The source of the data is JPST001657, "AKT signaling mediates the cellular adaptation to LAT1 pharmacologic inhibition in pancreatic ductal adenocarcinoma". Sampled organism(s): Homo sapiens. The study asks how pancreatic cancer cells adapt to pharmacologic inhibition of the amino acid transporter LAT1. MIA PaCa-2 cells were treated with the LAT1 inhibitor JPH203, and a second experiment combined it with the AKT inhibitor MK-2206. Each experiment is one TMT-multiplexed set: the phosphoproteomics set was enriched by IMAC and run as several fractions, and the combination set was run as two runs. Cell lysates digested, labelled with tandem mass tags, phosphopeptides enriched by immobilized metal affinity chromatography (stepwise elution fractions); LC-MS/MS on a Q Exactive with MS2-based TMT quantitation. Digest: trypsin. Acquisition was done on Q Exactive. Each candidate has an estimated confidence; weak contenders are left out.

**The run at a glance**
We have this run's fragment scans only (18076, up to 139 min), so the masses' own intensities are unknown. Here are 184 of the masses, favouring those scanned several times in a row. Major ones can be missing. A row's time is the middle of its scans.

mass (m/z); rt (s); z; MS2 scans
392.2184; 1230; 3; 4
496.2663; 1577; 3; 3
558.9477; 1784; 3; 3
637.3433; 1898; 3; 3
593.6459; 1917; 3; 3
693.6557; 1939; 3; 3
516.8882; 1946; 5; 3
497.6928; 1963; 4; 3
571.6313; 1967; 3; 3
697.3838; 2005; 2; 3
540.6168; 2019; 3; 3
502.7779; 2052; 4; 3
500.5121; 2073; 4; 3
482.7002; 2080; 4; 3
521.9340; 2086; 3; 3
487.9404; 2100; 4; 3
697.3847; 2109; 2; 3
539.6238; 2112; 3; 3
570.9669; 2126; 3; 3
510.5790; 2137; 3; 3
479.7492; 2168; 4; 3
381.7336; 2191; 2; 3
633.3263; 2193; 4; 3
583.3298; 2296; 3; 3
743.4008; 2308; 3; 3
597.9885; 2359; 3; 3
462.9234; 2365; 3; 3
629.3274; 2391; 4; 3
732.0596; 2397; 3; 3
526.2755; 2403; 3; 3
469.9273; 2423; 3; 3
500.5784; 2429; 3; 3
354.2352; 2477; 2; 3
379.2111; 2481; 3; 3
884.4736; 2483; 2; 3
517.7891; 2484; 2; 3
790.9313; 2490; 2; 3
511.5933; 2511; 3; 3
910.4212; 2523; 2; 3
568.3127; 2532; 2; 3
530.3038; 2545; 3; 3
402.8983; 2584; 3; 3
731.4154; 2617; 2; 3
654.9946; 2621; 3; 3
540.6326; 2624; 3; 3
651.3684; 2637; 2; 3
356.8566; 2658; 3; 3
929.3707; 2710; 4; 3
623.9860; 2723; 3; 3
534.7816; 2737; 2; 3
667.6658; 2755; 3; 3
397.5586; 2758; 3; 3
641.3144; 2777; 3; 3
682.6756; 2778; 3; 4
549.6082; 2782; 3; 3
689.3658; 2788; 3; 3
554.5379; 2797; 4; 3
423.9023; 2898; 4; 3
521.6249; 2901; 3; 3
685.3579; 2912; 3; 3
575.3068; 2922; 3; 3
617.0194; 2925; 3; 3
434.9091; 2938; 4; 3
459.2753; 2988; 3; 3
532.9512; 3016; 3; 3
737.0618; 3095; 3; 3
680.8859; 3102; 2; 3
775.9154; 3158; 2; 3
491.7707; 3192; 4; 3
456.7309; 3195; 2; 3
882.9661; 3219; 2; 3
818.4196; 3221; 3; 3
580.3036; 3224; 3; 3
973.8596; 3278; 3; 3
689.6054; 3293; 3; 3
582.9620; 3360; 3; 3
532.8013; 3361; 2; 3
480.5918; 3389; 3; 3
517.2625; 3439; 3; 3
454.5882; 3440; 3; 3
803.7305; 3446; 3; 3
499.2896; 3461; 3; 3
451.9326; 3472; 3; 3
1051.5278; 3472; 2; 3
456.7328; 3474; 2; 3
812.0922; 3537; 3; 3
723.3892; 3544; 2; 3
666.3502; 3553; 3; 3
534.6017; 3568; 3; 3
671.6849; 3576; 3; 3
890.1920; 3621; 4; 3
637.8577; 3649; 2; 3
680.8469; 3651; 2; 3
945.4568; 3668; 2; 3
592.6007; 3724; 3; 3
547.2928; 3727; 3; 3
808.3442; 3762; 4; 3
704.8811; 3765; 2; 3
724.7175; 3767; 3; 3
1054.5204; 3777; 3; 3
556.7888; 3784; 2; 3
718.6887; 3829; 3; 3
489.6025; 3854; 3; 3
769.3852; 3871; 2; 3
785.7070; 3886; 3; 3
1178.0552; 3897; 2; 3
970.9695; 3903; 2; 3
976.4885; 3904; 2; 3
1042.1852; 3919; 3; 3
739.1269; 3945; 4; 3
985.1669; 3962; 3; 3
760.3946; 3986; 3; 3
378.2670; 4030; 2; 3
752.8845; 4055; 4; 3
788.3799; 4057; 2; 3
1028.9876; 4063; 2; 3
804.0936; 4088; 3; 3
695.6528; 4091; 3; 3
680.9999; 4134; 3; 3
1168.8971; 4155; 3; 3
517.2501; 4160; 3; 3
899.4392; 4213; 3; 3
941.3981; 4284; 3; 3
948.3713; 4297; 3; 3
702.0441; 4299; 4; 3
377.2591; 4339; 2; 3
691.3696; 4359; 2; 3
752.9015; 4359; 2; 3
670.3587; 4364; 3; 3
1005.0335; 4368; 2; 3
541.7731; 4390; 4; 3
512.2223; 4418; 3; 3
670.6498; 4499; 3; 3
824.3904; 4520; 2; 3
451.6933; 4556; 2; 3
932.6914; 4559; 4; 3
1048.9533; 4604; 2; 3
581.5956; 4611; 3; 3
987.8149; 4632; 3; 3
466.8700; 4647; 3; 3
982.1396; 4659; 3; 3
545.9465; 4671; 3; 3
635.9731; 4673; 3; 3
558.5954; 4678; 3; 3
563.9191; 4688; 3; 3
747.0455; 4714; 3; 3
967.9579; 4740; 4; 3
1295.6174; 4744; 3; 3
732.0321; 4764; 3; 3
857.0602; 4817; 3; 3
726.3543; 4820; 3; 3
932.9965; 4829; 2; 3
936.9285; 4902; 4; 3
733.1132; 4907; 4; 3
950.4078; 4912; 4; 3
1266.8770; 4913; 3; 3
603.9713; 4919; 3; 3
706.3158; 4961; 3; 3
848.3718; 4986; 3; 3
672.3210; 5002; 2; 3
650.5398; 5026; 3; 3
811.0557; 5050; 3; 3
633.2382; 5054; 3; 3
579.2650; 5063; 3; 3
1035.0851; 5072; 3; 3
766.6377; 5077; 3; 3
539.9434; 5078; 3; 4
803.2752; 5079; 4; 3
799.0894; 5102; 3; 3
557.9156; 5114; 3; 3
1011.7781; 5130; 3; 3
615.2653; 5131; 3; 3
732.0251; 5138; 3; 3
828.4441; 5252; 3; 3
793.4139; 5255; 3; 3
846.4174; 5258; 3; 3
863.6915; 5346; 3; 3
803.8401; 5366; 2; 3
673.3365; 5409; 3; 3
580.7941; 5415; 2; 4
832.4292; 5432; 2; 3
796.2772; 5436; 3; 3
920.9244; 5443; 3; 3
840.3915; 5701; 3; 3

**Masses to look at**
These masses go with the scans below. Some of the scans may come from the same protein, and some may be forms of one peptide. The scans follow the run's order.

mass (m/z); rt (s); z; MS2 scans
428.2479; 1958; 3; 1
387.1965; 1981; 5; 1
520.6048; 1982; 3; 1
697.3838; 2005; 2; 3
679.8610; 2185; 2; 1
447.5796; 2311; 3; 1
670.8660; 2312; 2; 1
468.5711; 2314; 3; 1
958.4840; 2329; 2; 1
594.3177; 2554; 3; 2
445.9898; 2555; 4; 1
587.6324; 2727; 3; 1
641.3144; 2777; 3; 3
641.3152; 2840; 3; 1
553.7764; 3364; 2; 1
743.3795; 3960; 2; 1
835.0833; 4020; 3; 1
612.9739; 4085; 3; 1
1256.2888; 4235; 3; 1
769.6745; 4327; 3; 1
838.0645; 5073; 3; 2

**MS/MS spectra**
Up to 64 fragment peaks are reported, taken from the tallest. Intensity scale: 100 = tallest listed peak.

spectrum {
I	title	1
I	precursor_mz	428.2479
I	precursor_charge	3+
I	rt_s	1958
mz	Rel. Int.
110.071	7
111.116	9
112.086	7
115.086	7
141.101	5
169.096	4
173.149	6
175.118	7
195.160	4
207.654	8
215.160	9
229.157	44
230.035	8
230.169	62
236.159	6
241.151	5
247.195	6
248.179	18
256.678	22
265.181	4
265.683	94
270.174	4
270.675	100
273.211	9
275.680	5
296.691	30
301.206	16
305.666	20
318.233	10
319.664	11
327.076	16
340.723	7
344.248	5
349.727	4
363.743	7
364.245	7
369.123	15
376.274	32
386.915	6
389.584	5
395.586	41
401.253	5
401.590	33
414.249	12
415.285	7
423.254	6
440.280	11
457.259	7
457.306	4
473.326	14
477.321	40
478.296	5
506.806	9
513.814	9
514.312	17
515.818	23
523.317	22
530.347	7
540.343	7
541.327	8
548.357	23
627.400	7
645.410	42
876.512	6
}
Fragment assignments: 270.68: b3-H3PO4^2, 230.17: whole tag, 229.16: b2^2, 645.41: y4, 395.59: precursor-H3PO4^3, 477.32: y2, 376.27: y1, 548.36: y3, 301.21: b1, 319.66: b3^2, 440.28: b2-NH3, 273.21: a1, 627.40: y4-H2O, 540.34: b3-H3PO4, 530.35: y3-H2O, 112.09: imm. R-NH3, 141.10: internal-PA-CO, 457.31: b2, 169.10: internal-PA
Ranking:
* [TMT6plex]-ART[Phospho]PATK[TMT6plex]	secure, 99%

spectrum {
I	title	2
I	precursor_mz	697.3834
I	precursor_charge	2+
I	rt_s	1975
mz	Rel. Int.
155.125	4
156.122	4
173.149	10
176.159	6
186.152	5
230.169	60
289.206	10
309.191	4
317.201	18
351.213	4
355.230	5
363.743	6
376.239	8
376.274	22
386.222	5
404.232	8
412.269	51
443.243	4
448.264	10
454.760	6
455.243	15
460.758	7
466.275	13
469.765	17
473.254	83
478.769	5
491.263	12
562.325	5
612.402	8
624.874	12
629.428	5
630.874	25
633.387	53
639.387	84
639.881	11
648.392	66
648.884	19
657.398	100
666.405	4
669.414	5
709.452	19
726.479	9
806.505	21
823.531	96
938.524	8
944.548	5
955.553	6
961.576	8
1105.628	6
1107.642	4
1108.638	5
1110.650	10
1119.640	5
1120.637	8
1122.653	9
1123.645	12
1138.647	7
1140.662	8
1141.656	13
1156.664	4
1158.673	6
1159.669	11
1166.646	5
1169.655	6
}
Fragment assignments: 823.53: y5, 473.25: b3-H3PO4, 648.39: precursor-H3PO4^2, 230.17: whole tag, 412.27: y5^2, 376.27: y1, 806.51: y5-NH3, 709.45: y4-NH3, 317.20: b1, 289.21: a1, 448.26: internal-PPPR, 726.48: y4, 404.23: b2, 612.40: y3-NH3, 376.24: a2, 460.76: b7-H3PO4^2, 363.74: y4^2, 629.43: y3, 355.23: y4-NH3^2, 386.22: b2-H2O, 351.21: internal-PPR
Ranking:
* [TMT6plex]-SSS[Phospho]PPPRK[TMT6plex]	secure, 99%

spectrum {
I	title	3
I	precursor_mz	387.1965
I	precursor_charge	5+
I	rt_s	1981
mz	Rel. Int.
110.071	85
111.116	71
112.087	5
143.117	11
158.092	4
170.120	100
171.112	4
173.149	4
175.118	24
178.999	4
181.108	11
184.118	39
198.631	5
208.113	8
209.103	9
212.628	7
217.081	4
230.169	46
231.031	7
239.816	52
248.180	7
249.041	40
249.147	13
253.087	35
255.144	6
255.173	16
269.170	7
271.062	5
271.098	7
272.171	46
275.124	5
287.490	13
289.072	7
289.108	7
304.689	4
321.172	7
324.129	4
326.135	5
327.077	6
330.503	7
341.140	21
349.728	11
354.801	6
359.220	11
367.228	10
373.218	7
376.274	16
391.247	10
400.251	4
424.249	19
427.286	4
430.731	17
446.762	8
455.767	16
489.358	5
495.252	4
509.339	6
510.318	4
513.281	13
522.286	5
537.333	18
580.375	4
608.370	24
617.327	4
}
Fragment assignments: 110.07: imm. H, 230.17: whole tag, 272.17: y2, 184.12: b1^2, 608.37: b4, 175.12: y1, 424.25: b2, 537.33: b3, 430.73: b6^2, 287.49: b6^3, 249.15: b5^3, 349.73: y4-H3PO4^2, 367.23: b1, 212.63: b2^2, 269.17: b3^2, 330.50: b7^3, 373.22: b5^2, 255.14: y2-NH3, 509.34: a3, 112.09: imm. R-NH3, 324.13: internal-AHD, 304.69: b4^2, 495.25: b7^2, 158.09: y1-NH3, 580.38: a4
Ranking:
* [TMT6plex]-HGLAHDEM[Oxidation]K[TMT6plex]S[Phospho]PR	secure, 99%

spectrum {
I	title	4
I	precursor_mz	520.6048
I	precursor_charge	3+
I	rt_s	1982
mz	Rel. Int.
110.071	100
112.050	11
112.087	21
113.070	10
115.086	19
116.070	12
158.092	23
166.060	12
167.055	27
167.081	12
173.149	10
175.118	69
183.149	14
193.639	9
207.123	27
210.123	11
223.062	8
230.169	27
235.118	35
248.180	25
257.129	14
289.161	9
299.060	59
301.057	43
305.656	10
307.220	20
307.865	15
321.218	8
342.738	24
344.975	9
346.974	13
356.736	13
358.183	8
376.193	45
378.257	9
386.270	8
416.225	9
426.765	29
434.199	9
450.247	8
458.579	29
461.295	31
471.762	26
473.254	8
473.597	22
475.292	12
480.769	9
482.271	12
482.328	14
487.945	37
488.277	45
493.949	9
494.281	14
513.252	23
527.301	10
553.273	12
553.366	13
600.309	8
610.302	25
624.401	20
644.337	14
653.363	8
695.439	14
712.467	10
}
Fragment assignments: 110.07: imm. H, 175.12: y1, 376.19: y4, 488.28: precursor-H3PO4^3 13C, 487.95: precursor-H3PO4^3, 235.12: internal-PH, 426.77: b7-H3PO4^2, 207.12: internal-PH-CO, 230.17: whole tag, 610.30: y6, 513.25: y5, 158.09: y1-NH3, 112.09: imm. R-NH3, 624.40: b4-NH3, 695.44: b5-NH3, 257.13: y5^2, 482.33: b2-NH3, 356.74: b5^2, 553.37: b3-NH3, 475.29: b8-H3PO4^2, 712.47: b5, 305.66: y6^2, 289.16: y3, 193.64: b1^2, 386.27: b1, 358.18: y4-H2O, 321.22: b4^2
Ranking:
* [TMT6plex]-RLAAAAS[Phospho]PHSGGR	secure, 99%

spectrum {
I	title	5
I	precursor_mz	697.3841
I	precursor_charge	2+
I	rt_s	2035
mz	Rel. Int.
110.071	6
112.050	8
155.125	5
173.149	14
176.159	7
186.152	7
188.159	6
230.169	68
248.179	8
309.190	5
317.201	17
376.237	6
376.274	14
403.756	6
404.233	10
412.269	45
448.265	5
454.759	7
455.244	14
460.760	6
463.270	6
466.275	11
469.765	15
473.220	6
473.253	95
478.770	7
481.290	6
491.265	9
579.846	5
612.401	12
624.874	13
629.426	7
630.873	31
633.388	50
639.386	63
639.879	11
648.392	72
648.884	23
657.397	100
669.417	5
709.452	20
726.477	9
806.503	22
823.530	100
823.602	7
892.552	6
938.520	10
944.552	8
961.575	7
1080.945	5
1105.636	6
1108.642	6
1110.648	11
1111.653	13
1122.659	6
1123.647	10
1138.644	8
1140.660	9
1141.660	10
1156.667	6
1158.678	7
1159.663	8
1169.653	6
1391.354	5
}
The same precursor as scan 2. The peaks in common include that scan's b1, b2, y1, y3, y4, y5 and y5^2.
Fragment assignments: 823.53: y5, 473.25: b3-H3PO4, 648.39: precursor-H3PO4^2, 230.17: whole tag, 412.27: y5^2, 806.50: y5-NH3, 709.45: y4-NH3, 317.20: b1, 376.27: y1, 612.40: y3-NH3, 404.23: b2, 726.48: y4, 629.43: y3, 460.76: b7-H3PO4^2, 892.55: y6-H3PO4, 403.76: y5-NH3^2, 376.24: a2, 448.27: internal-PPPR
Ranking:
* [TMT6plex]-SSS[Phospho]PPPRK[TMT6plex]	secure, 99%

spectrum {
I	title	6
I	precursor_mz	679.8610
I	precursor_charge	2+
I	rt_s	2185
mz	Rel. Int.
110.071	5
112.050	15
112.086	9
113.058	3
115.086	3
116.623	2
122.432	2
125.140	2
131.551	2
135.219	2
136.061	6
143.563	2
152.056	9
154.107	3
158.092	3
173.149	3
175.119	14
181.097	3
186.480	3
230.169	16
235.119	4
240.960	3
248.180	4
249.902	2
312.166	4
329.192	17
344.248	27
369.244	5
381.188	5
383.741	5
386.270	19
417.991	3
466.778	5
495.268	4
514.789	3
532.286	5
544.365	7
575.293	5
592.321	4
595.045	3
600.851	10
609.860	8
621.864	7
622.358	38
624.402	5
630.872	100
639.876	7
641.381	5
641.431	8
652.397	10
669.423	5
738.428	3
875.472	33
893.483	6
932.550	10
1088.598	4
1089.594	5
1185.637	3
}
Fragment assignments: 630.87: precursor-H3PO4^2, 875.47: y9-H3PO4, 386.27: b1, 329.19: y3, 230.17: whole tag, 175.12: y1, 932.55: b7-H3PO4, 652.40: b4-NH3, 112.09: imm. R-NH3, 641.43: a4, 669.42: b4, 466.78: b7-H3PO4^2, 383.74: b5^2, 592.32: y6-H3PO4, 312.17: y3-NH3, 495.27: y5-H3PO4, 158.09: y1-NH3
Ranking:
* [TMT6plex]-RPSVPPS[Phospho]PGR	secure, 99%

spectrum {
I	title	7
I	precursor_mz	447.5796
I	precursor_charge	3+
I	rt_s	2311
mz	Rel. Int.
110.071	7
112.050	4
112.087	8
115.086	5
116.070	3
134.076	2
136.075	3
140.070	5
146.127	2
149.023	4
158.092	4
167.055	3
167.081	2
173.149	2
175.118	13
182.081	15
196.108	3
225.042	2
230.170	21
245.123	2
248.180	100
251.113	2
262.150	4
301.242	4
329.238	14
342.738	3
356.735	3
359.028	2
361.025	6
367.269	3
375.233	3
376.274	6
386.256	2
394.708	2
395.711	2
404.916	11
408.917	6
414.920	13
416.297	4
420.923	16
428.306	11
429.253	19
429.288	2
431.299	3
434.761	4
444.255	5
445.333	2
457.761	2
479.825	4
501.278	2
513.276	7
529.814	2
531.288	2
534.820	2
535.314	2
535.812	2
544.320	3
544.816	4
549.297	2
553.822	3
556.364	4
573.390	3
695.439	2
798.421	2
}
Fragment assignments: 230.17: whole tag, 329.24: b1, 414.92: precursor-H3PO4^3, 175.12: y1, 428.31: b2, 112.09: imm. R-NH3, 444.26: y4-H3PO4, 301.24: a1, 434.76: b6-H3PO4^2, 262.15: y2, 158.09: y1-NH3, 556.36: b3, 356.74: b4^2, 375.23: y3, 531.29: y5-H3PO4, 695.44: b4-NH3, 245.12: y2-NH3, 457.76: y8-H3PO4^2, 534.82: b8-H3PO4^2
Ranking:
* [TMT6plex]-VVQRSS[Phospho]LSR	probable, 85%
* [TMT6plex]-VVQRS[Phospho]SLSR	outside chance, 10%

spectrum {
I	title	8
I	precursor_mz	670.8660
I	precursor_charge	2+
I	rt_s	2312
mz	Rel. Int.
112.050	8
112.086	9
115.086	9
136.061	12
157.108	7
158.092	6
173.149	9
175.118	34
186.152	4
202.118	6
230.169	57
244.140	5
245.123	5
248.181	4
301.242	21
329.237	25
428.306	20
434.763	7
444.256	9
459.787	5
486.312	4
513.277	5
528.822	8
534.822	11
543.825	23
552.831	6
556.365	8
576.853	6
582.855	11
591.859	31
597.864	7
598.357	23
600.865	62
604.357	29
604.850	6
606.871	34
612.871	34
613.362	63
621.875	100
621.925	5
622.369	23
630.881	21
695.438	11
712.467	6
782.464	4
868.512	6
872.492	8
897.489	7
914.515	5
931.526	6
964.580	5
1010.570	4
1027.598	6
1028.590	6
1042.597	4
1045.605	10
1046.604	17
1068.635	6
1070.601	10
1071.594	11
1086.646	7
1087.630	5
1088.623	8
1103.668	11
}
Same neutral mass as scan 7, at another charge and at about the same time. Recurring here: scan 7's b1, b2, b3 and y1.
Fragment assignments: 621.88: precursor-H3PO4^2, 230.17: whole tag, 175.12: y1, 329.24: b1, 301.24: a1, 428.31: b2, 695.44: b4-NH3, 534.82: b8-H3PO4^2, 112.09: imm. R-NH3, 444.26: y4-H3PO4, 556.37: b3, 157.11: y1-H2O, 434.76: b6-H3PO4^2, 868.51: b6-H3PO4, 158.09: y1-NH3, 1068.64: b8-H3PO4, 712.47: b4, 245.12: y2-NH3, 914.52: y8-H3PO4, 244.14: y2-H2O, 782.46: b5-NH3
Ranking:
* [TMT6plex]-VVQRSS[Phospho]LSR	favoured, 70%
* [TMT6plex]-VVQRSSLS[Phospho]R	outside chance, 25%

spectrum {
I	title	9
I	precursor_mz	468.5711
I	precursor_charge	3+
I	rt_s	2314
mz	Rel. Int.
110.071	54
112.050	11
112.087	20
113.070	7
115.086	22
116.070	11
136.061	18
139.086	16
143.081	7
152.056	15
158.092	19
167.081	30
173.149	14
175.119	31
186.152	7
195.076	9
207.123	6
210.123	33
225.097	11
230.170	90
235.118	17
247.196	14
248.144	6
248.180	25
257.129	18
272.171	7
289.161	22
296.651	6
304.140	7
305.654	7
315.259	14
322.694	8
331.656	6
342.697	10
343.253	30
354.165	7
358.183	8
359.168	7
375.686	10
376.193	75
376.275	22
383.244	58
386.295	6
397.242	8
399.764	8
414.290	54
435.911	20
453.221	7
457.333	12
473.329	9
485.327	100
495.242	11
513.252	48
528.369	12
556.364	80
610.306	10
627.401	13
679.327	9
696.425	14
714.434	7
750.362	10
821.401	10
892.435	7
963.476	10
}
Relative to scan 4, this peptide measures about 156.10 Da lighter. The peaks in common include that scan's y1, y3, y4, y5, y5^2, y6 and y6^2. Shifted by that mass: scan 4's b5 to 556.36 (b4 here).
Fragment assignments: 485.33: b3, 230.17: whole tag, 556.36: b4, 376.19: y4, 110.07: imm. H, 414.29: b2, 513.25: y5, 175.12: y1, 343.25: b1, 289.16: y3, 115.09: internal-AA-CO, 112.09: imm. R-NH3, 435.91: precursor-H3PO4^3, 158.09: y1-NH3, 257.13: y5^2, 235.12: internal-PH, 696.43: b6-H3PO4, 315.26: a1, 627.40: b5, 528.37: a4, 457.33: a3, 225.10: internal-HS, 495.24: y5-H2O, 821.40: y9-H3PO4, 750.36: y8-H3PO4, 610.31: y6, 963.48: y11-H3PO4, 375.69: y8-H3PO4^2, 679.33: y7-H3PO4, 358.18: y4-H2O, 305.65: y6^2, 892.44: y10-H3PO4, 359.17: y4-NH3, 143.08: internal-AA, 207.12: internal-PH-CO, 296.65: y6-H2O^2, 386.30: a2
Ranking:
* [TMT6plex]-LAAAAS[Phospho]PHSGGR	secure, 99%

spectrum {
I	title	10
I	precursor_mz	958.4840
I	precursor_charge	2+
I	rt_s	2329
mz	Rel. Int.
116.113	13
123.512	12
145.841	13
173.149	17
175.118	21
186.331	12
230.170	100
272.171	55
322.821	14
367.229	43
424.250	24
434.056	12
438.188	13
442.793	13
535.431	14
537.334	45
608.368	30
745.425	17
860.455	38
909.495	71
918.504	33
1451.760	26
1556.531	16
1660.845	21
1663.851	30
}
Against scan 3, this peptide measures about 15.99 Da lighter. Recurring here: scan 3's b1, b2, b3, b4, y1 and y2.
Fragment assignments: 230.17: whole tag, 909.50: precursor-H3PO4^2, 272.17: y2, 537.33: b3, 367.23: b1, 860.46: b6, 608.37: b4, 1451.76: y11-H3PO4, 424.25: b2, 175.12: y1, 745.43: b5
Ranking:
* [TMT6plex]-HGLAHDEMK[TMT6plex]S[Phospho]PR	secure, 99%

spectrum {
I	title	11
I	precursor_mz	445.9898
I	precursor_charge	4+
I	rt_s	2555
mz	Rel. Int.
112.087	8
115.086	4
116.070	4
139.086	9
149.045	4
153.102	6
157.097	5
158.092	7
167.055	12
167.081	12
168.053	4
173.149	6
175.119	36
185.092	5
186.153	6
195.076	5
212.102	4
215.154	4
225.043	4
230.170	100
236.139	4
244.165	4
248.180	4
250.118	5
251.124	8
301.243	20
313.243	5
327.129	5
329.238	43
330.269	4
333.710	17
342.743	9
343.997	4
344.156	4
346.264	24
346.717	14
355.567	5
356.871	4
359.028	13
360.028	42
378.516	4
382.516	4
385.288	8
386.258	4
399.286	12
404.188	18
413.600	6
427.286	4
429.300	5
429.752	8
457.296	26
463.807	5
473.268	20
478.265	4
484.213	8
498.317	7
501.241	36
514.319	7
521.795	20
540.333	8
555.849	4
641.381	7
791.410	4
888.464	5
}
Fragment assignments: 230.17: whole tag, 329.24: b1, 175.12: y1, 501.24: y5, 457.30: b2, 521.80: y8^2, 473.27: y7^2, 301.24: a1, 404.19: y4, 540.33: b3-H2O, 251.12: y5^2, 429.75: y6^2, 484.21: y5-NH3, 112.09: imm. R-NH3, 158.09: y1-NH3, 641.38: b4-H3PO4, 327.13: internal-PGGD, 429.30: a2, 212.10: internal-PGG
Ranking:
* [TMT6plex]-VQTT[Phospho]PSK[TMT6plex]PGGDR	uncertain, 50%
* [TMT6plex]-VQT[Phospho]TPSK[TMT6plex]PGGDR	uncertain, 50%

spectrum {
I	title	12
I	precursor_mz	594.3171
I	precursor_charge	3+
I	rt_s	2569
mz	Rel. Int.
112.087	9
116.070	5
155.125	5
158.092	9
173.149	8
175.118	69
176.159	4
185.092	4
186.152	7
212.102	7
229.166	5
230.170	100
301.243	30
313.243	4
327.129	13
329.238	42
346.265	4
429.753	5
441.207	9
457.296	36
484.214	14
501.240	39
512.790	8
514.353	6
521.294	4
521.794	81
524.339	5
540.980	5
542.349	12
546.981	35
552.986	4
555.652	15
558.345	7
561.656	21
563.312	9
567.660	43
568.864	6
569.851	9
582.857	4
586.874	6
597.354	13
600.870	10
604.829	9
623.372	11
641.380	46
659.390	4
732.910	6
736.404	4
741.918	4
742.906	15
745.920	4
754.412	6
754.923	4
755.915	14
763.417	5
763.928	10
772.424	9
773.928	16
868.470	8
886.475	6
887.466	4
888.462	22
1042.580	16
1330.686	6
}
Fragment assignments: 230.17: whole tag, 521.79: y8^2, 175.12: y1, 641.38: b4-H3PO4, 329.24: b1, 501.24: y5, 457.30: b2, 301.24: a1, 561.66: precursor-H3PO4^3, 1042.58: y8, 484.21: y5-NH3, 327.13: internal-PGGD, 542.35: internal-PSK[TMT6plex], 112.09: imm. R-NH3, 563.31: y9-H3PO4^2, 158.09: y1-NH3, 512.79: y8-H2O^2, 558.35: b3, 212.10: internal-PGG, 429.75: y6^2, 524.34: internal-PSK[TMT6plex]-H2O, 754.92: b11-H3PO4^2, 185.09: internal-PS
Ranking:
* [TMT6plex]-VQTT[Phospho]PSK[TMT6plex]PGGDR	secure, 98%

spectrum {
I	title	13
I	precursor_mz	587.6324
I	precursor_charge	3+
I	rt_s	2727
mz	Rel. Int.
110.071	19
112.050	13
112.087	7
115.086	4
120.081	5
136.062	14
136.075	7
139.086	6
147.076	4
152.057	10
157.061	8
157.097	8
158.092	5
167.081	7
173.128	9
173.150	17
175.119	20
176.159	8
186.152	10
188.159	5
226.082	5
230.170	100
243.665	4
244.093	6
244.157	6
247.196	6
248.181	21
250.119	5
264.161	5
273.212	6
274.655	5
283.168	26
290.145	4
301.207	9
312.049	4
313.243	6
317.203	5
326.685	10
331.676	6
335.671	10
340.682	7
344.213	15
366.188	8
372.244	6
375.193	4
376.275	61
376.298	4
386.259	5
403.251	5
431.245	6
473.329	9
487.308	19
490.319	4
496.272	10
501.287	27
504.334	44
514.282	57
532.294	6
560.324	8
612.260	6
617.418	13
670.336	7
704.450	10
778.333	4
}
Fragment assignments: 230.17: whole tag, 376.28: y1, 514.28: b3-H3PO4, 504.33: y2, 487.31: y2-NH3, 344.21: b1, 617.42: y3, 704.45: y4, 244.16: y2-NH3^2, 612.26: b3, 431.25: b2, 403.25: a2, 778.33: b5-H2O
Ranking:
* [TMT6plex]-NST[Phospho]PSSSSSLQK[TMT6plex]	favoured, 65%
* [TMT6plex]-NSTPS[Phospho]SSSSLQK[TMT6plex]	outside chance, 5%
* [TMT6plex]-NSTPSS[Phospho]SSSLQK[TMT6plex]	outside chance, 5%
* [TMT6plex]-NSTPSSS[Phospho]SSLQK[TMT6plex]	outside chance, 5%
* something unlisted	outside chance, 20%

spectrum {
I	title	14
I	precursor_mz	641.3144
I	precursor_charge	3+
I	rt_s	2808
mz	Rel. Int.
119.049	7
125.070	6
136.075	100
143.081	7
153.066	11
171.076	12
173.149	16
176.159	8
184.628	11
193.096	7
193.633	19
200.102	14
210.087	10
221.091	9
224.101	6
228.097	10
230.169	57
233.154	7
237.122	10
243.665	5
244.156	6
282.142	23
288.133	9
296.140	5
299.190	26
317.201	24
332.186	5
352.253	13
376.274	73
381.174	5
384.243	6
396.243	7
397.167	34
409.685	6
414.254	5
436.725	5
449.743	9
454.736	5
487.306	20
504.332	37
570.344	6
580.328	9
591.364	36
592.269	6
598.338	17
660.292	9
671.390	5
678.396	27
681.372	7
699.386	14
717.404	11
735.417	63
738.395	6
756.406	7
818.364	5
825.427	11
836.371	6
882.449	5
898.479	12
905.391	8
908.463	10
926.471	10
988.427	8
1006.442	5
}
Fragment assignments: 136.08: imm. Y, 376.27: y1, 735.42: y5, 230.17: whole tag, 504.33: y2, 591.36: y3, 678.40: y4, 317.20: b1, 282.14: internal-PPS, 487.31: y2-NH3, 598.34: b4, 699.39: b5, 898.48: y6, 717.40: y5-H2O, 825.43: b7-H3PO4, 926.47: b8-H3PO4, 580.33: b4-H2O, 221.09: internal-YG, 449.74: y6^2, 905.39: b7-H2O, 756.41: b6, 396.24: b2-H2O, 681.37: b5-H2O, 193.10: internal-YG-CO, 738.40: b6-H2O, 244.16: y2-NH3^2, 570.34: a4, 671.39: a5, 1006.44: b8-H2O, 414.25: b2
Ranking:
* [TMT6plex]-SPPSTGS[Phospho]TYGSSQK[TMT6plex]	favoured, 65%
* [TMT6plex]-S[Phospho]PPSTGSTYGSSQK[TMT6plex]	outside chance, 10%
* [TMT6plex]-SPPSTGST[Phospho]YGSSQK[TMT6plex]	outside chance, 10%
* [TMT6plex]-SPPST[Phospho]GSTYGSSQK[TMT6plex]	outside chance, 10%

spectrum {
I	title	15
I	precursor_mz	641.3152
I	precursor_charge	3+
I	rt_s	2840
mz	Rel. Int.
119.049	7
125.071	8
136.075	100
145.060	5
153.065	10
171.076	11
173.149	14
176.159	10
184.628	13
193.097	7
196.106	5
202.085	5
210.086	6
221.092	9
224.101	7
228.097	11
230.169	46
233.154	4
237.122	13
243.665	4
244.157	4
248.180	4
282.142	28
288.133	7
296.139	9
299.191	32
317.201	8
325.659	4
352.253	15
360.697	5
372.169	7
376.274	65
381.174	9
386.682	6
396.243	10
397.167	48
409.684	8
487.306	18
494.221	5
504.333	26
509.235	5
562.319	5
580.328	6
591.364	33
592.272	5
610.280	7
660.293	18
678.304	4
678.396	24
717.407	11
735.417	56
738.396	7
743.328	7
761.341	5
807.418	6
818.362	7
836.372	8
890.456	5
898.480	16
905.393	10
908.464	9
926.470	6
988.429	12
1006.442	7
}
Fragment assignments: 136.08: imm. Y, 376.27: y1, 735.42: y5, 397.17: b1, 230.17: whole tag, 591.36: y3, 282.14: internal-PPS, 504.33: y2, 678.40: y4, 660.29: b4-H2O, 487.31: y2-NH3, 898.48: y6, 717.41: y5-H2O, 396.24: b2-H3PO4, 905.39: b7-H2O, 221.09: internal-YG, 836.37: b6, 1006.44: b8-H2O, 738.40: b6-H3PO4, 818.36: b6-H2O, 193.10: internal-YG-CO, 926.47: b8-H3PO4, 580.33: b4-H3PO4, 145.06: internal-GS, 761.34: b5-H2O, 494.22: b2, 678.30: b4, 244.16: y2-NH3^2
Ranking:
* [TMT6plex]-S[Phospho]PPSTGSTYGSSQK[TMT6plex]	secure, 99%

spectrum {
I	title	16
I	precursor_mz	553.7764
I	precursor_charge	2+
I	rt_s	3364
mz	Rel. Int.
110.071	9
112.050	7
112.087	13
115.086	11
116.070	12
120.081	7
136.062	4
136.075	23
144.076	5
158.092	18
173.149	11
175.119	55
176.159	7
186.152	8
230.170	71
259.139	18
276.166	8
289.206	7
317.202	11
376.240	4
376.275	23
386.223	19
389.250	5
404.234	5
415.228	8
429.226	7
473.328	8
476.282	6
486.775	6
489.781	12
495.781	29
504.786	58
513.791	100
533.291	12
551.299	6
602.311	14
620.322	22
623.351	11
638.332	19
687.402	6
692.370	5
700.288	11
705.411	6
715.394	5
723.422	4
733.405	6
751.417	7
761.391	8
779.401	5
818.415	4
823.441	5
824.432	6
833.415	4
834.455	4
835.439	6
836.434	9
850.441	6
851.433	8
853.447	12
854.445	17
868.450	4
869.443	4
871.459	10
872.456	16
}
Fragment assignments: 230.17: whole tag, 504.79: precursor-H3PO4^2, 175.12: y1, 620.32: b4-H3PO4, 386.22: b2-H3PO4, 158.09: y1-NH3, 259.14: y2-NH3, 112.09: imm. R-NH3, 533.29: b3-H3PO4, 623.35: y5, 317.20: b1, 700.29: b4-H2O, 276.17: y2, 289.21: a1, 120.08: imm. F, 733.41: b5-H3PO4, 476.28: y4, 692.37: y6-H3PO4, 389.25: y3, 834.46: b6-H3PO4
Ranking:
* [TMT6plex]-SS[Phospho]FSITR	probable, 95%

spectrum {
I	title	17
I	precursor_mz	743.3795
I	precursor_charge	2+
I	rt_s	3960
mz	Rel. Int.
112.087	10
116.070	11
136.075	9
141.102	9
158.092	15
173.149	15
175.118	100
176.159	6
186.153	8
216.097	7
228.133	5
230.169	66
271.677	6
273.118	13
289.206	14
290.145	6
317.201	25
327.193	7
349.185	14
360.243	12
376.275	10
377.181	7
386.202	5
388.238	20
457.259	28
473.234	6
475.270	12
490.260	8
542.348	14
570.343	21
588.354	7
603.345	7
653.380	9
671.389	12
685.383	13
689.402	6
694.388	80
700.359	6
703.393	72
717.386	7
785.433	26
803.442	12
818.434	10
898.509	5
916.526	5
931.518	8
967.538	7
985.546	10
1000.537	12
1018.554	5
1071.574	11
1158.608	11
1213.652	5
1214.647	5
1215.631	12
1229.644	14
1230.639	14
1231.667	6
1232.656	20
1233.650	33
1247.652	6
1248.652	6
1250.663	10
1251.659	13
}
Fragment assignments: 175.12: y1, 694.39: precursor-H3PO4^2, 230.17: whole tag, 457.26: b3-H3PO4, 785.43: b6-H3PO4, 317.20: b1, 570.34: b4-H3PO4, 388.24: b2, 158.09: y1-NH3, 289.21: a1, 273.12: y2-NH3, 671.39: b5-H3PO4, 360.24: a2, 1000.54: y9-H3PO4, 1071.57: y10-H3PO4, 112.09: imm. R-NH3, 818.43: y7, 985.55: b8-H3PO4, 931.52: y8, 490.26: y4, 717.39: y6, 603.35: y5, 216.10: internal-TN, 700.36: y6-NH3, 290.15: y2, 473.23: y4-NH3, 386.20: y3-NH3, 1214.65: b10-H3PO4 13C, 1213.65: b10-H3PO4, 898.51: b7-H3PO4, 228.13: internal-NL
Ranking:
* [TMT6plex]-SAS[Phospho]ITNLSLDR	probable, 95%

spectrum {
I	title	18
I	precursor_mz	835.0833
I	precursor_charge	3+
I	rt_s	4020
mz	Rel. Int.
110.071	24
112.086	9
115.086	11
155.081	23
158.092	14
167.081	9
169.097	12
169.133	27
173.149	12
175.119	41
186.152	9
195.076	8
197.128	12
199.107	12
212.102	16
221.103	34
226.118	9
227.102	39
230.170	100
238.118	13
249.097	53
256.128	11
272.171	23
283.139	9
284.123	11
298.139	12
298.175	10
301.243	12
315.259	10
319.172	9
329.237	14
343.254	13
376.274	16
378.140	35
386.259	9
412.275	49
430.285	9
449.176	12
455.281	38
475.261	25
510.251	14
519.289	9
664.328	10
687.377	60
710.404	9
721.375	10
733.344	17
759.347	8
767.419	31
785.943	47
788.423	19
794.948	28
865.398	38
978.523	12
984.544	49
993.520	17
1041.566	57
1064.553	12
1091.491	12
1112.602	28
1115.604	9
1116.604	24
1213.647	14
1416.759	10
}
Fragment assignments: 230.17: whole tag, 687.38: y7, 1041.57: y11, 412.28: b2-H3PO4, 984.54: y10, 175.12: y1, 865.40: b7, 767.42: b7-H3PO4, 1112.60: y12, 788.42: y8, 733.34: b5-H2O, 993.52: b9-H3PO4, 212.10: internal-GGP, 1213.65: y13, 510.25: b2, 158.09: y1-NH3, 343.25: b1, 238.12: internal-PAS-H2O, 1091.49: b9, 1064.55: b10-H3PO4, 298.14: internal-PEA, 256.13: internal-PAS, 284.12: internal-GPE, 664.33: b4, 298.18: internal-PVT, 315.26: a1, 319.17: y3, 710.40: b6-H3PO4, 226.12: internal-AGP, 519.29: y5, 112.09: imm. R-NH3
Ranking:
* [TMT6plex]-LS[Phospho]PGSGGPEAQTAGPVTPASISGR	secure, 99%

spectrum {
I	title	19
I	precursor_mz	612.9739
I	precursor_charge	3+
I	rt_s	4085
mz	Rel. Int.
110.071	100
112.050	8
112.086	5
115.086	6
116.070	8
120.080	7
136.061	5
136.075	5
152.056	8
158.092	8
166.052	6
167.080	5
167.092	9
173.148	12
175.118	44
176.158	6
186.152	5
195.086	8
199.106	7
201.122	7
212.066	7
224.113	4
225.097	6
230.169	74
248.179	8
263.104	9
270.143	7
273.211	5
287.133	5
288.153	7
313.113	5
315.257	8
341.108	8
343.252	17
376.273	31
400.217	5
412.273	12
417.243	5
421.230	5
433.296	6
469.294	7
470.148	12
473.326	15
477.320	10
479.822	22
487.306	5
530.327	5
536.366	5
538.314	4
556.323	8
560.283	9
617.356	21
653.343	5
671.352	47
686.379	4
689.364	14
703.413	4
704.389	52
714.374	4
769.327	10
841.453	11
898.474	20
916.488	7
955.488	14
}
Fragment assignments: 110.07: imm. H, 230.17: whole tag, 704.39: y6, 671.35: b5-H3PO4, 175.12: y1, 617.36: y5, 898.47: y8, 343.25: b1, 955.49: y9, 412.27: b2-H2O, 841.45: y7, 769.33: b5, 167.09: internal-GH-CO, 158.09: y1-NH3, 195.09: internal-GH, 315.26: a1, 556.32: b4-H3PO4, 288.15: internal-SSL, 270.14: internal-SSL-H2O, 469.29: b3-H2O, 201.12: internal-SL, 225.10: internal-HS, 417.24: y3, 487.31: b3, 530.33: y4, 421.23: y7^2, 287.13: y2-NH3, 112.09: imm. R-NH3, 400.22: y3-NH3, 686.38: y6-H2O
Ranking:
* [TMT6plex]-LSGS[Phospho]DLGGHSSLLER	favoured, 65%
* [TMT6plex]-LS[Phospho]GSDLGGHSSLLER	outside chance, 35%

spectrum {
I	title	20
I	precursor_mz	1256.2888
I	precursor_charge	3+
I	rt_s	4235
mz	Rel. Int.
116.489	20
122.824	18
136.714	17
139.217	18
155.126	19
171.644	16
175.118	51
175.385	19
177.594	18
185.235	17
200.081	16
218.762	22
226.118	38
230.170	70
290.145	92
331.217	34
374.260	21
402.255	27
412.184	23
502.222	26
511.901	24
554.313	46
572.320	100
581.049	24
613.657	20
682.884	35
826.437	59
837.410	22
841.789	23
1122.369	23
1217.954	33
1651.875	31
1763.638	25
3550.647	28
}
Fragment assignments: 572.32: b4-H3PO4, 290.15: y2, 230.17: whole tag, 826.44: y15^2, 175.12: y1, 226.12: internal-PQ, 682.88: y12^2, 331.22: b1, 1651.88: y15, 402.26: b2, 502.22: y4, 412.18: internal-PQAN[Deamidated], 374.26: a2
Ranking:
* [TMT6plex]-TAS[Phospho]TPTPPQTGGGLEPQAN[Deamidated]GETPQVAVIVRPDDR	uncertain, 55%
* something unlisted	uncertain, 45%

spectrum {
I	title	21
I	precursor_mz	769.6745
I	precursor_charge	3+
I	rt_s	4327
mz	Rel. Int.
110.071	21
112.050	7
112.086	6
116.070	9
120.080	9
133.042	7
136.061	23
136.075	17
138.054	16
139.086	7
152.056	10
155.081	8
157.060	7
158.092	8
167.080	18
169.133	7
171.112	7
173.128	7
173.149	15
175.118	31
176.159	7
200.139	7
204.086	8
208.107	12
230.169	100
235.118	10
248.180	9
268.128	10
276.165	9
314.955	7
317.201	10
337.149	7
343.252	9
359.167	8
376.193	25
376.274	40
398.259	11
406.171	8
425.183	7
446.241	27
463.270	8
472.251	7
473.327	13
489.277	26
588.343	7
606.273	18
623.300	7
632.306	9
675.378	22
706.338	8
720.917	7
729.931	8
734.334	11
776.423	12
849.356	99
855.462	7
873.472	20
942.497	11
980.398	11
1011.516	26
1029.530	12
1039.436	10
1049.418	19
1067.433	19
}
Fragment assignments: 230.17: whole tag, 849.36: b5, 175.12: y1, 446.24: b2, 489.28: y5, 376.19: y4, 675.38: y7, 873.47: y9, 1067.43: b7, 1049.42: b7-H2O, 606.27: b3, 1029.53: y11-H3PO4, 776.42: y8, 734.33: b4, 942.50: y10-H3PO4, 980.40: b6, 317.20: b1, 1039.44: a7, 158.09: y1-NH3, 359.17: y4-NH3, 706.34: a4, 171.11: internal-LG, 855.46: y9-H2O, 588.34: y6, 133.04: imm. C(cam), 472.25: y5-NH3, 112.09: imm. R-NH3
Ranking:
* [TMT6plex]-SEC[Carbamidomethyl]QDMSLSS[Phospho]PTSVLGGSR	probable, 95%

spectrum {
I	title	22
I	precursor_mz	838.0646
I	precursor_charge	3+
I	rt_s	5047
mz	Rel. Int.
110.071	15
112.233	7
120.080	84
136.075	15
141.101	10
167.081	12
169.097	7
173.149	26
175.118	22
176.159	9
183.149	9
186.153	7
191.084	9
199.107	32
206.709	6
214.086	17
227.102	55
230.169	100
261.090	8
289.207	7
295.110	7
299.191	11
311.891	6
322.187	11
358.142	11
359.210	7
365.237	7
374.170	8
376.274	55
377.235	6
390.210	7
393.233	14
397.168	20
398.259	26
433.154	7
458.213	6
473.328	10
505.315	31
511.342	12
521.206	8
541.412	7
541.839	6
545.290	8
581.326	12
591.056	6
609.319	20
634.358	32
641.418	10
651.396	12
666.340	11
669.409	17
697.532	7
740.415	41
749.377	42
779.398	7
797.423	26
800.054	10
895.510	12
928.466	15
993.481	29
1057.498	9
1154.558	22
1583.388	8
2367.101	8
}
Fragment assignments: 230.17: whole tag, 120.08: imm. F, 376.27: y1, 227.10: internal-PE, 749.38: b5-H2O, 199.11: internal-TP, 634.36: y3, 505.32: y2, 993.48: b7, 398.26: b2-H3PO4, 797.42: y4, 1154.56: y7, 609.32: b3, 397.17: b1, 669.41: b5-H3PO4, 136.08: imm. Y, 928.47: y5, 511.34: b3-H3PO4, 581.33: a3, 895.51: b7-H3PO4, 666.34: b4, 358.14: internal-PEM, 141.10: internal-AP-CO, 1057.50: y6, 521.21: internal-PEFM[Oxidation], 261.09: internal-EM, 374.17: internal-PEF, 295.11: internal-FM[Oxidation], 390.21: y4-H2O^2, 169.10: internal-AP
Ranking:
* [TMT6plex]-S[Phospho]VIGTPEFM[Oxidation]APEMYEEK[TMT6plex]	secure, 99%

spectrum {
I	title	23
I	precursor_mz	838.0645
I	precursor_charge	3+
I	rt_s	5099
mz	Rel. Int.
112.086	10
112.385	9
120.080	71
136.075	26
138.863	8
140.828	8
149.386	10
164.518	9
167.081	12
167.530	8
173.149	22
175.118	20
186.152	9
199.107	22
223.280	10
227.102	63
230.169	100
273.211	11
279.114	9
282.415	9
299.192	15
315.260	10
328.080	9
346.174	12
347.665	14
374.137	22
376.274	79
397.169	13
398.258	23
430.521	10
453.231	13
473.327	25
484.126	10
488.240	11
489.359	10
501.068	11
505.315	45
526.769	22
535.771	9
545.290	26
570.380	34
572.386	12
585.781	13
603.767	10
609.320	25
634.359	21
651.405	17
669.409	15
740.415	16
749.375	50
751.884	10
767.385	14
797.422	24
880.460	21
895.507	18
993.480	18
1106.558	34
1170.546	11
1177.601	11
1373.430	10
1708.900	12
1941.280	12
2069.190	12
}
Same precursor as scan 22. A modification may sit on another residue here, which would move the fragments between the two sites. Shared peaks include that scan's b1, b3, b7, y1, y2, y3 and y4.
Fragment assignments: 230.17: whole tag, 376.27: y1, 120.08: imm. F, 749.38: b5-H2O, 505.32: y2, 1106.56: y7-CH4SO, 136.08: imm. Y, 609.32: b3, 797.42: y4, 398.26: b2-H3PO4, 374.14: internal-PEM[Oxidation], 880.46: y5-CH4SO, 634.36: y3, 993.48: b7, 895.51: b7-H3PO4, 669.41: b5-H3PO4, 767.39: b5, 397.17: b1, 585.78: y7^2, 1170.55: y7
Ranking:
* [TMT6plex]-S[Phospho]VIGTPEFMAPEM[Oxidation]YEEK[TMT6plex]	secure, 99%

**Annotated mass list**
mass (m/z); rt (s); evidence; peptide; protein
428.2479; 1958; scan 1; [TMT6plex]-ART[Phospho]PATK[TMT6plex]; EIF4G1
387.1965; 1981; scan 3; [TMT6plex]-HGLAHDEM[Oxidation]K[TMT6plex]S[Phospho]PR; THRAP3
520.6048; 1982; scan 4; [TMT6plex]-RLAAAAS[Phospho]PHSGGR; PCNT
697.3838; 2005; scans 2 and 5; [TMT6plex]-SSS[Phospho]PPPRK[TMT6plex]; THRAP3
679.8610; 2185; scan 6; [TMT6plex]-RPSVPPS[Phospho]PGR; PIKFYVE
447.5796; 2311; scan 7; [TMT6plex]-VVQRSS[Phospho]LSR (site uncertain); EIF4G1
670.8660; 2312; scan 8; [TMT6plex]-VVQRSS[Phospho]LSR (site uncertain); EIF4G1
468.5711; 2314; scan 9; [TMT6plex]-LAAAAS[Phospho]PHSGGR; PCNT
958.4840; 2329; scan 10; [TMT6plex]-HGLAHDEMK[TMT6plex]S[Phospho]PR; THRAP3
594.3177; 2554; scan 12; [TMT6plex]-VQTT[Phospho]PSK[TMT6plex]PGGDR; CDC20
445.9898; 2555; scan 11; [TMT6plex]-VQTT[Phospho]PSK[TMT6plex]PGGDR (site uncertain); CDC20
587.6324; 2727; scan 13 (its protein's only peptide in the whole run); [TMT6plex]-NST[Phospho]PSSSSSLQK[TMT6plex] (site uncertain); SENP1 (rests on one peptide)
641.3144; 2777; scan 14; [TMT6plex]-SPPSTGS[Phospho]TYGSSQK[TMT6plex] (site uncertain); THRAP3
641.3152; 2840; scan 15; [TMT6plex]-S[Phospho]PPSTGSTYGSSQK[TMT6plex]; THRAP3
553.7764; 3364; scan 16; [TMT6plex]-SS[Phospho]FSITR; THRAP3
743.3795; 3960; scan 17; [TMT6plex]-SAS[Phospho]ITNLSLDR; PIKFYVE
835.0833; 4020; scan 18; [TMT6plex]-LS[Phospho]PGSGGPEAQTAGPVTPASISGR; PCNT
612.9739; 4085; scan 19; [TMT6plex]-LSGS[Phospho]DLGGHSSLLER (site uncertain); PCNT
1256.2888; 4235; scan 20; [TMT6plex]-TAS[Phospho]TPTPPQTGGGLEPQAN[Deamidated]GETPQVAVIVRPDDR (uncertain); EIF4G1, if the peptide is right
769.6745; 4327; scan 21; [TMT6plex]-SEC[Carbamidomethyl]QDMSLSS[Phospho]PTSVLGGSR; PCNT
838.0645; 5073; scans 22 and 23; [TMT6plex]-S[Phospho]VIGTPEFM[Oxidation]APEMYEEK[TMT6plex]; WNK1 (or a close relative)

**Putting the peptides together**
- Scans 1, 7 and 8: 2 peptides of Eukaryotic translation initiation factor 4 gamma 1 (EIF4G1, Q04637). These scans cover residues 1140-1148 and 1177-1183 of its 1599 residues. Scan 20 may belong here too.
- Scans 2, 3, 5, 10, 14, 15 and 16: 4 peptides of Thyroid hormone receptor-associated protein 3 (THRAP3, Q9Y2W1). These scans cover residues 320-333, 533-540, 559-565 and 689-700 of its 955 residues.
- Scans 4, 9, 18, 19 and 21: 5 peptides of Pericentrin (PCNT, O95613). These scans cover residues 2183-2201, 2351-2374, 2476-2490 and 3268-3280 of its 3336 residues.
- Scans 6 and 17: 2 peptides of 1-phosphatidylinositol 3-phosphate 5-kinase (PIKFYVE, Q9Y2I7). These scans cover residues 305-315 and 1520-1529 of its 2098 residues.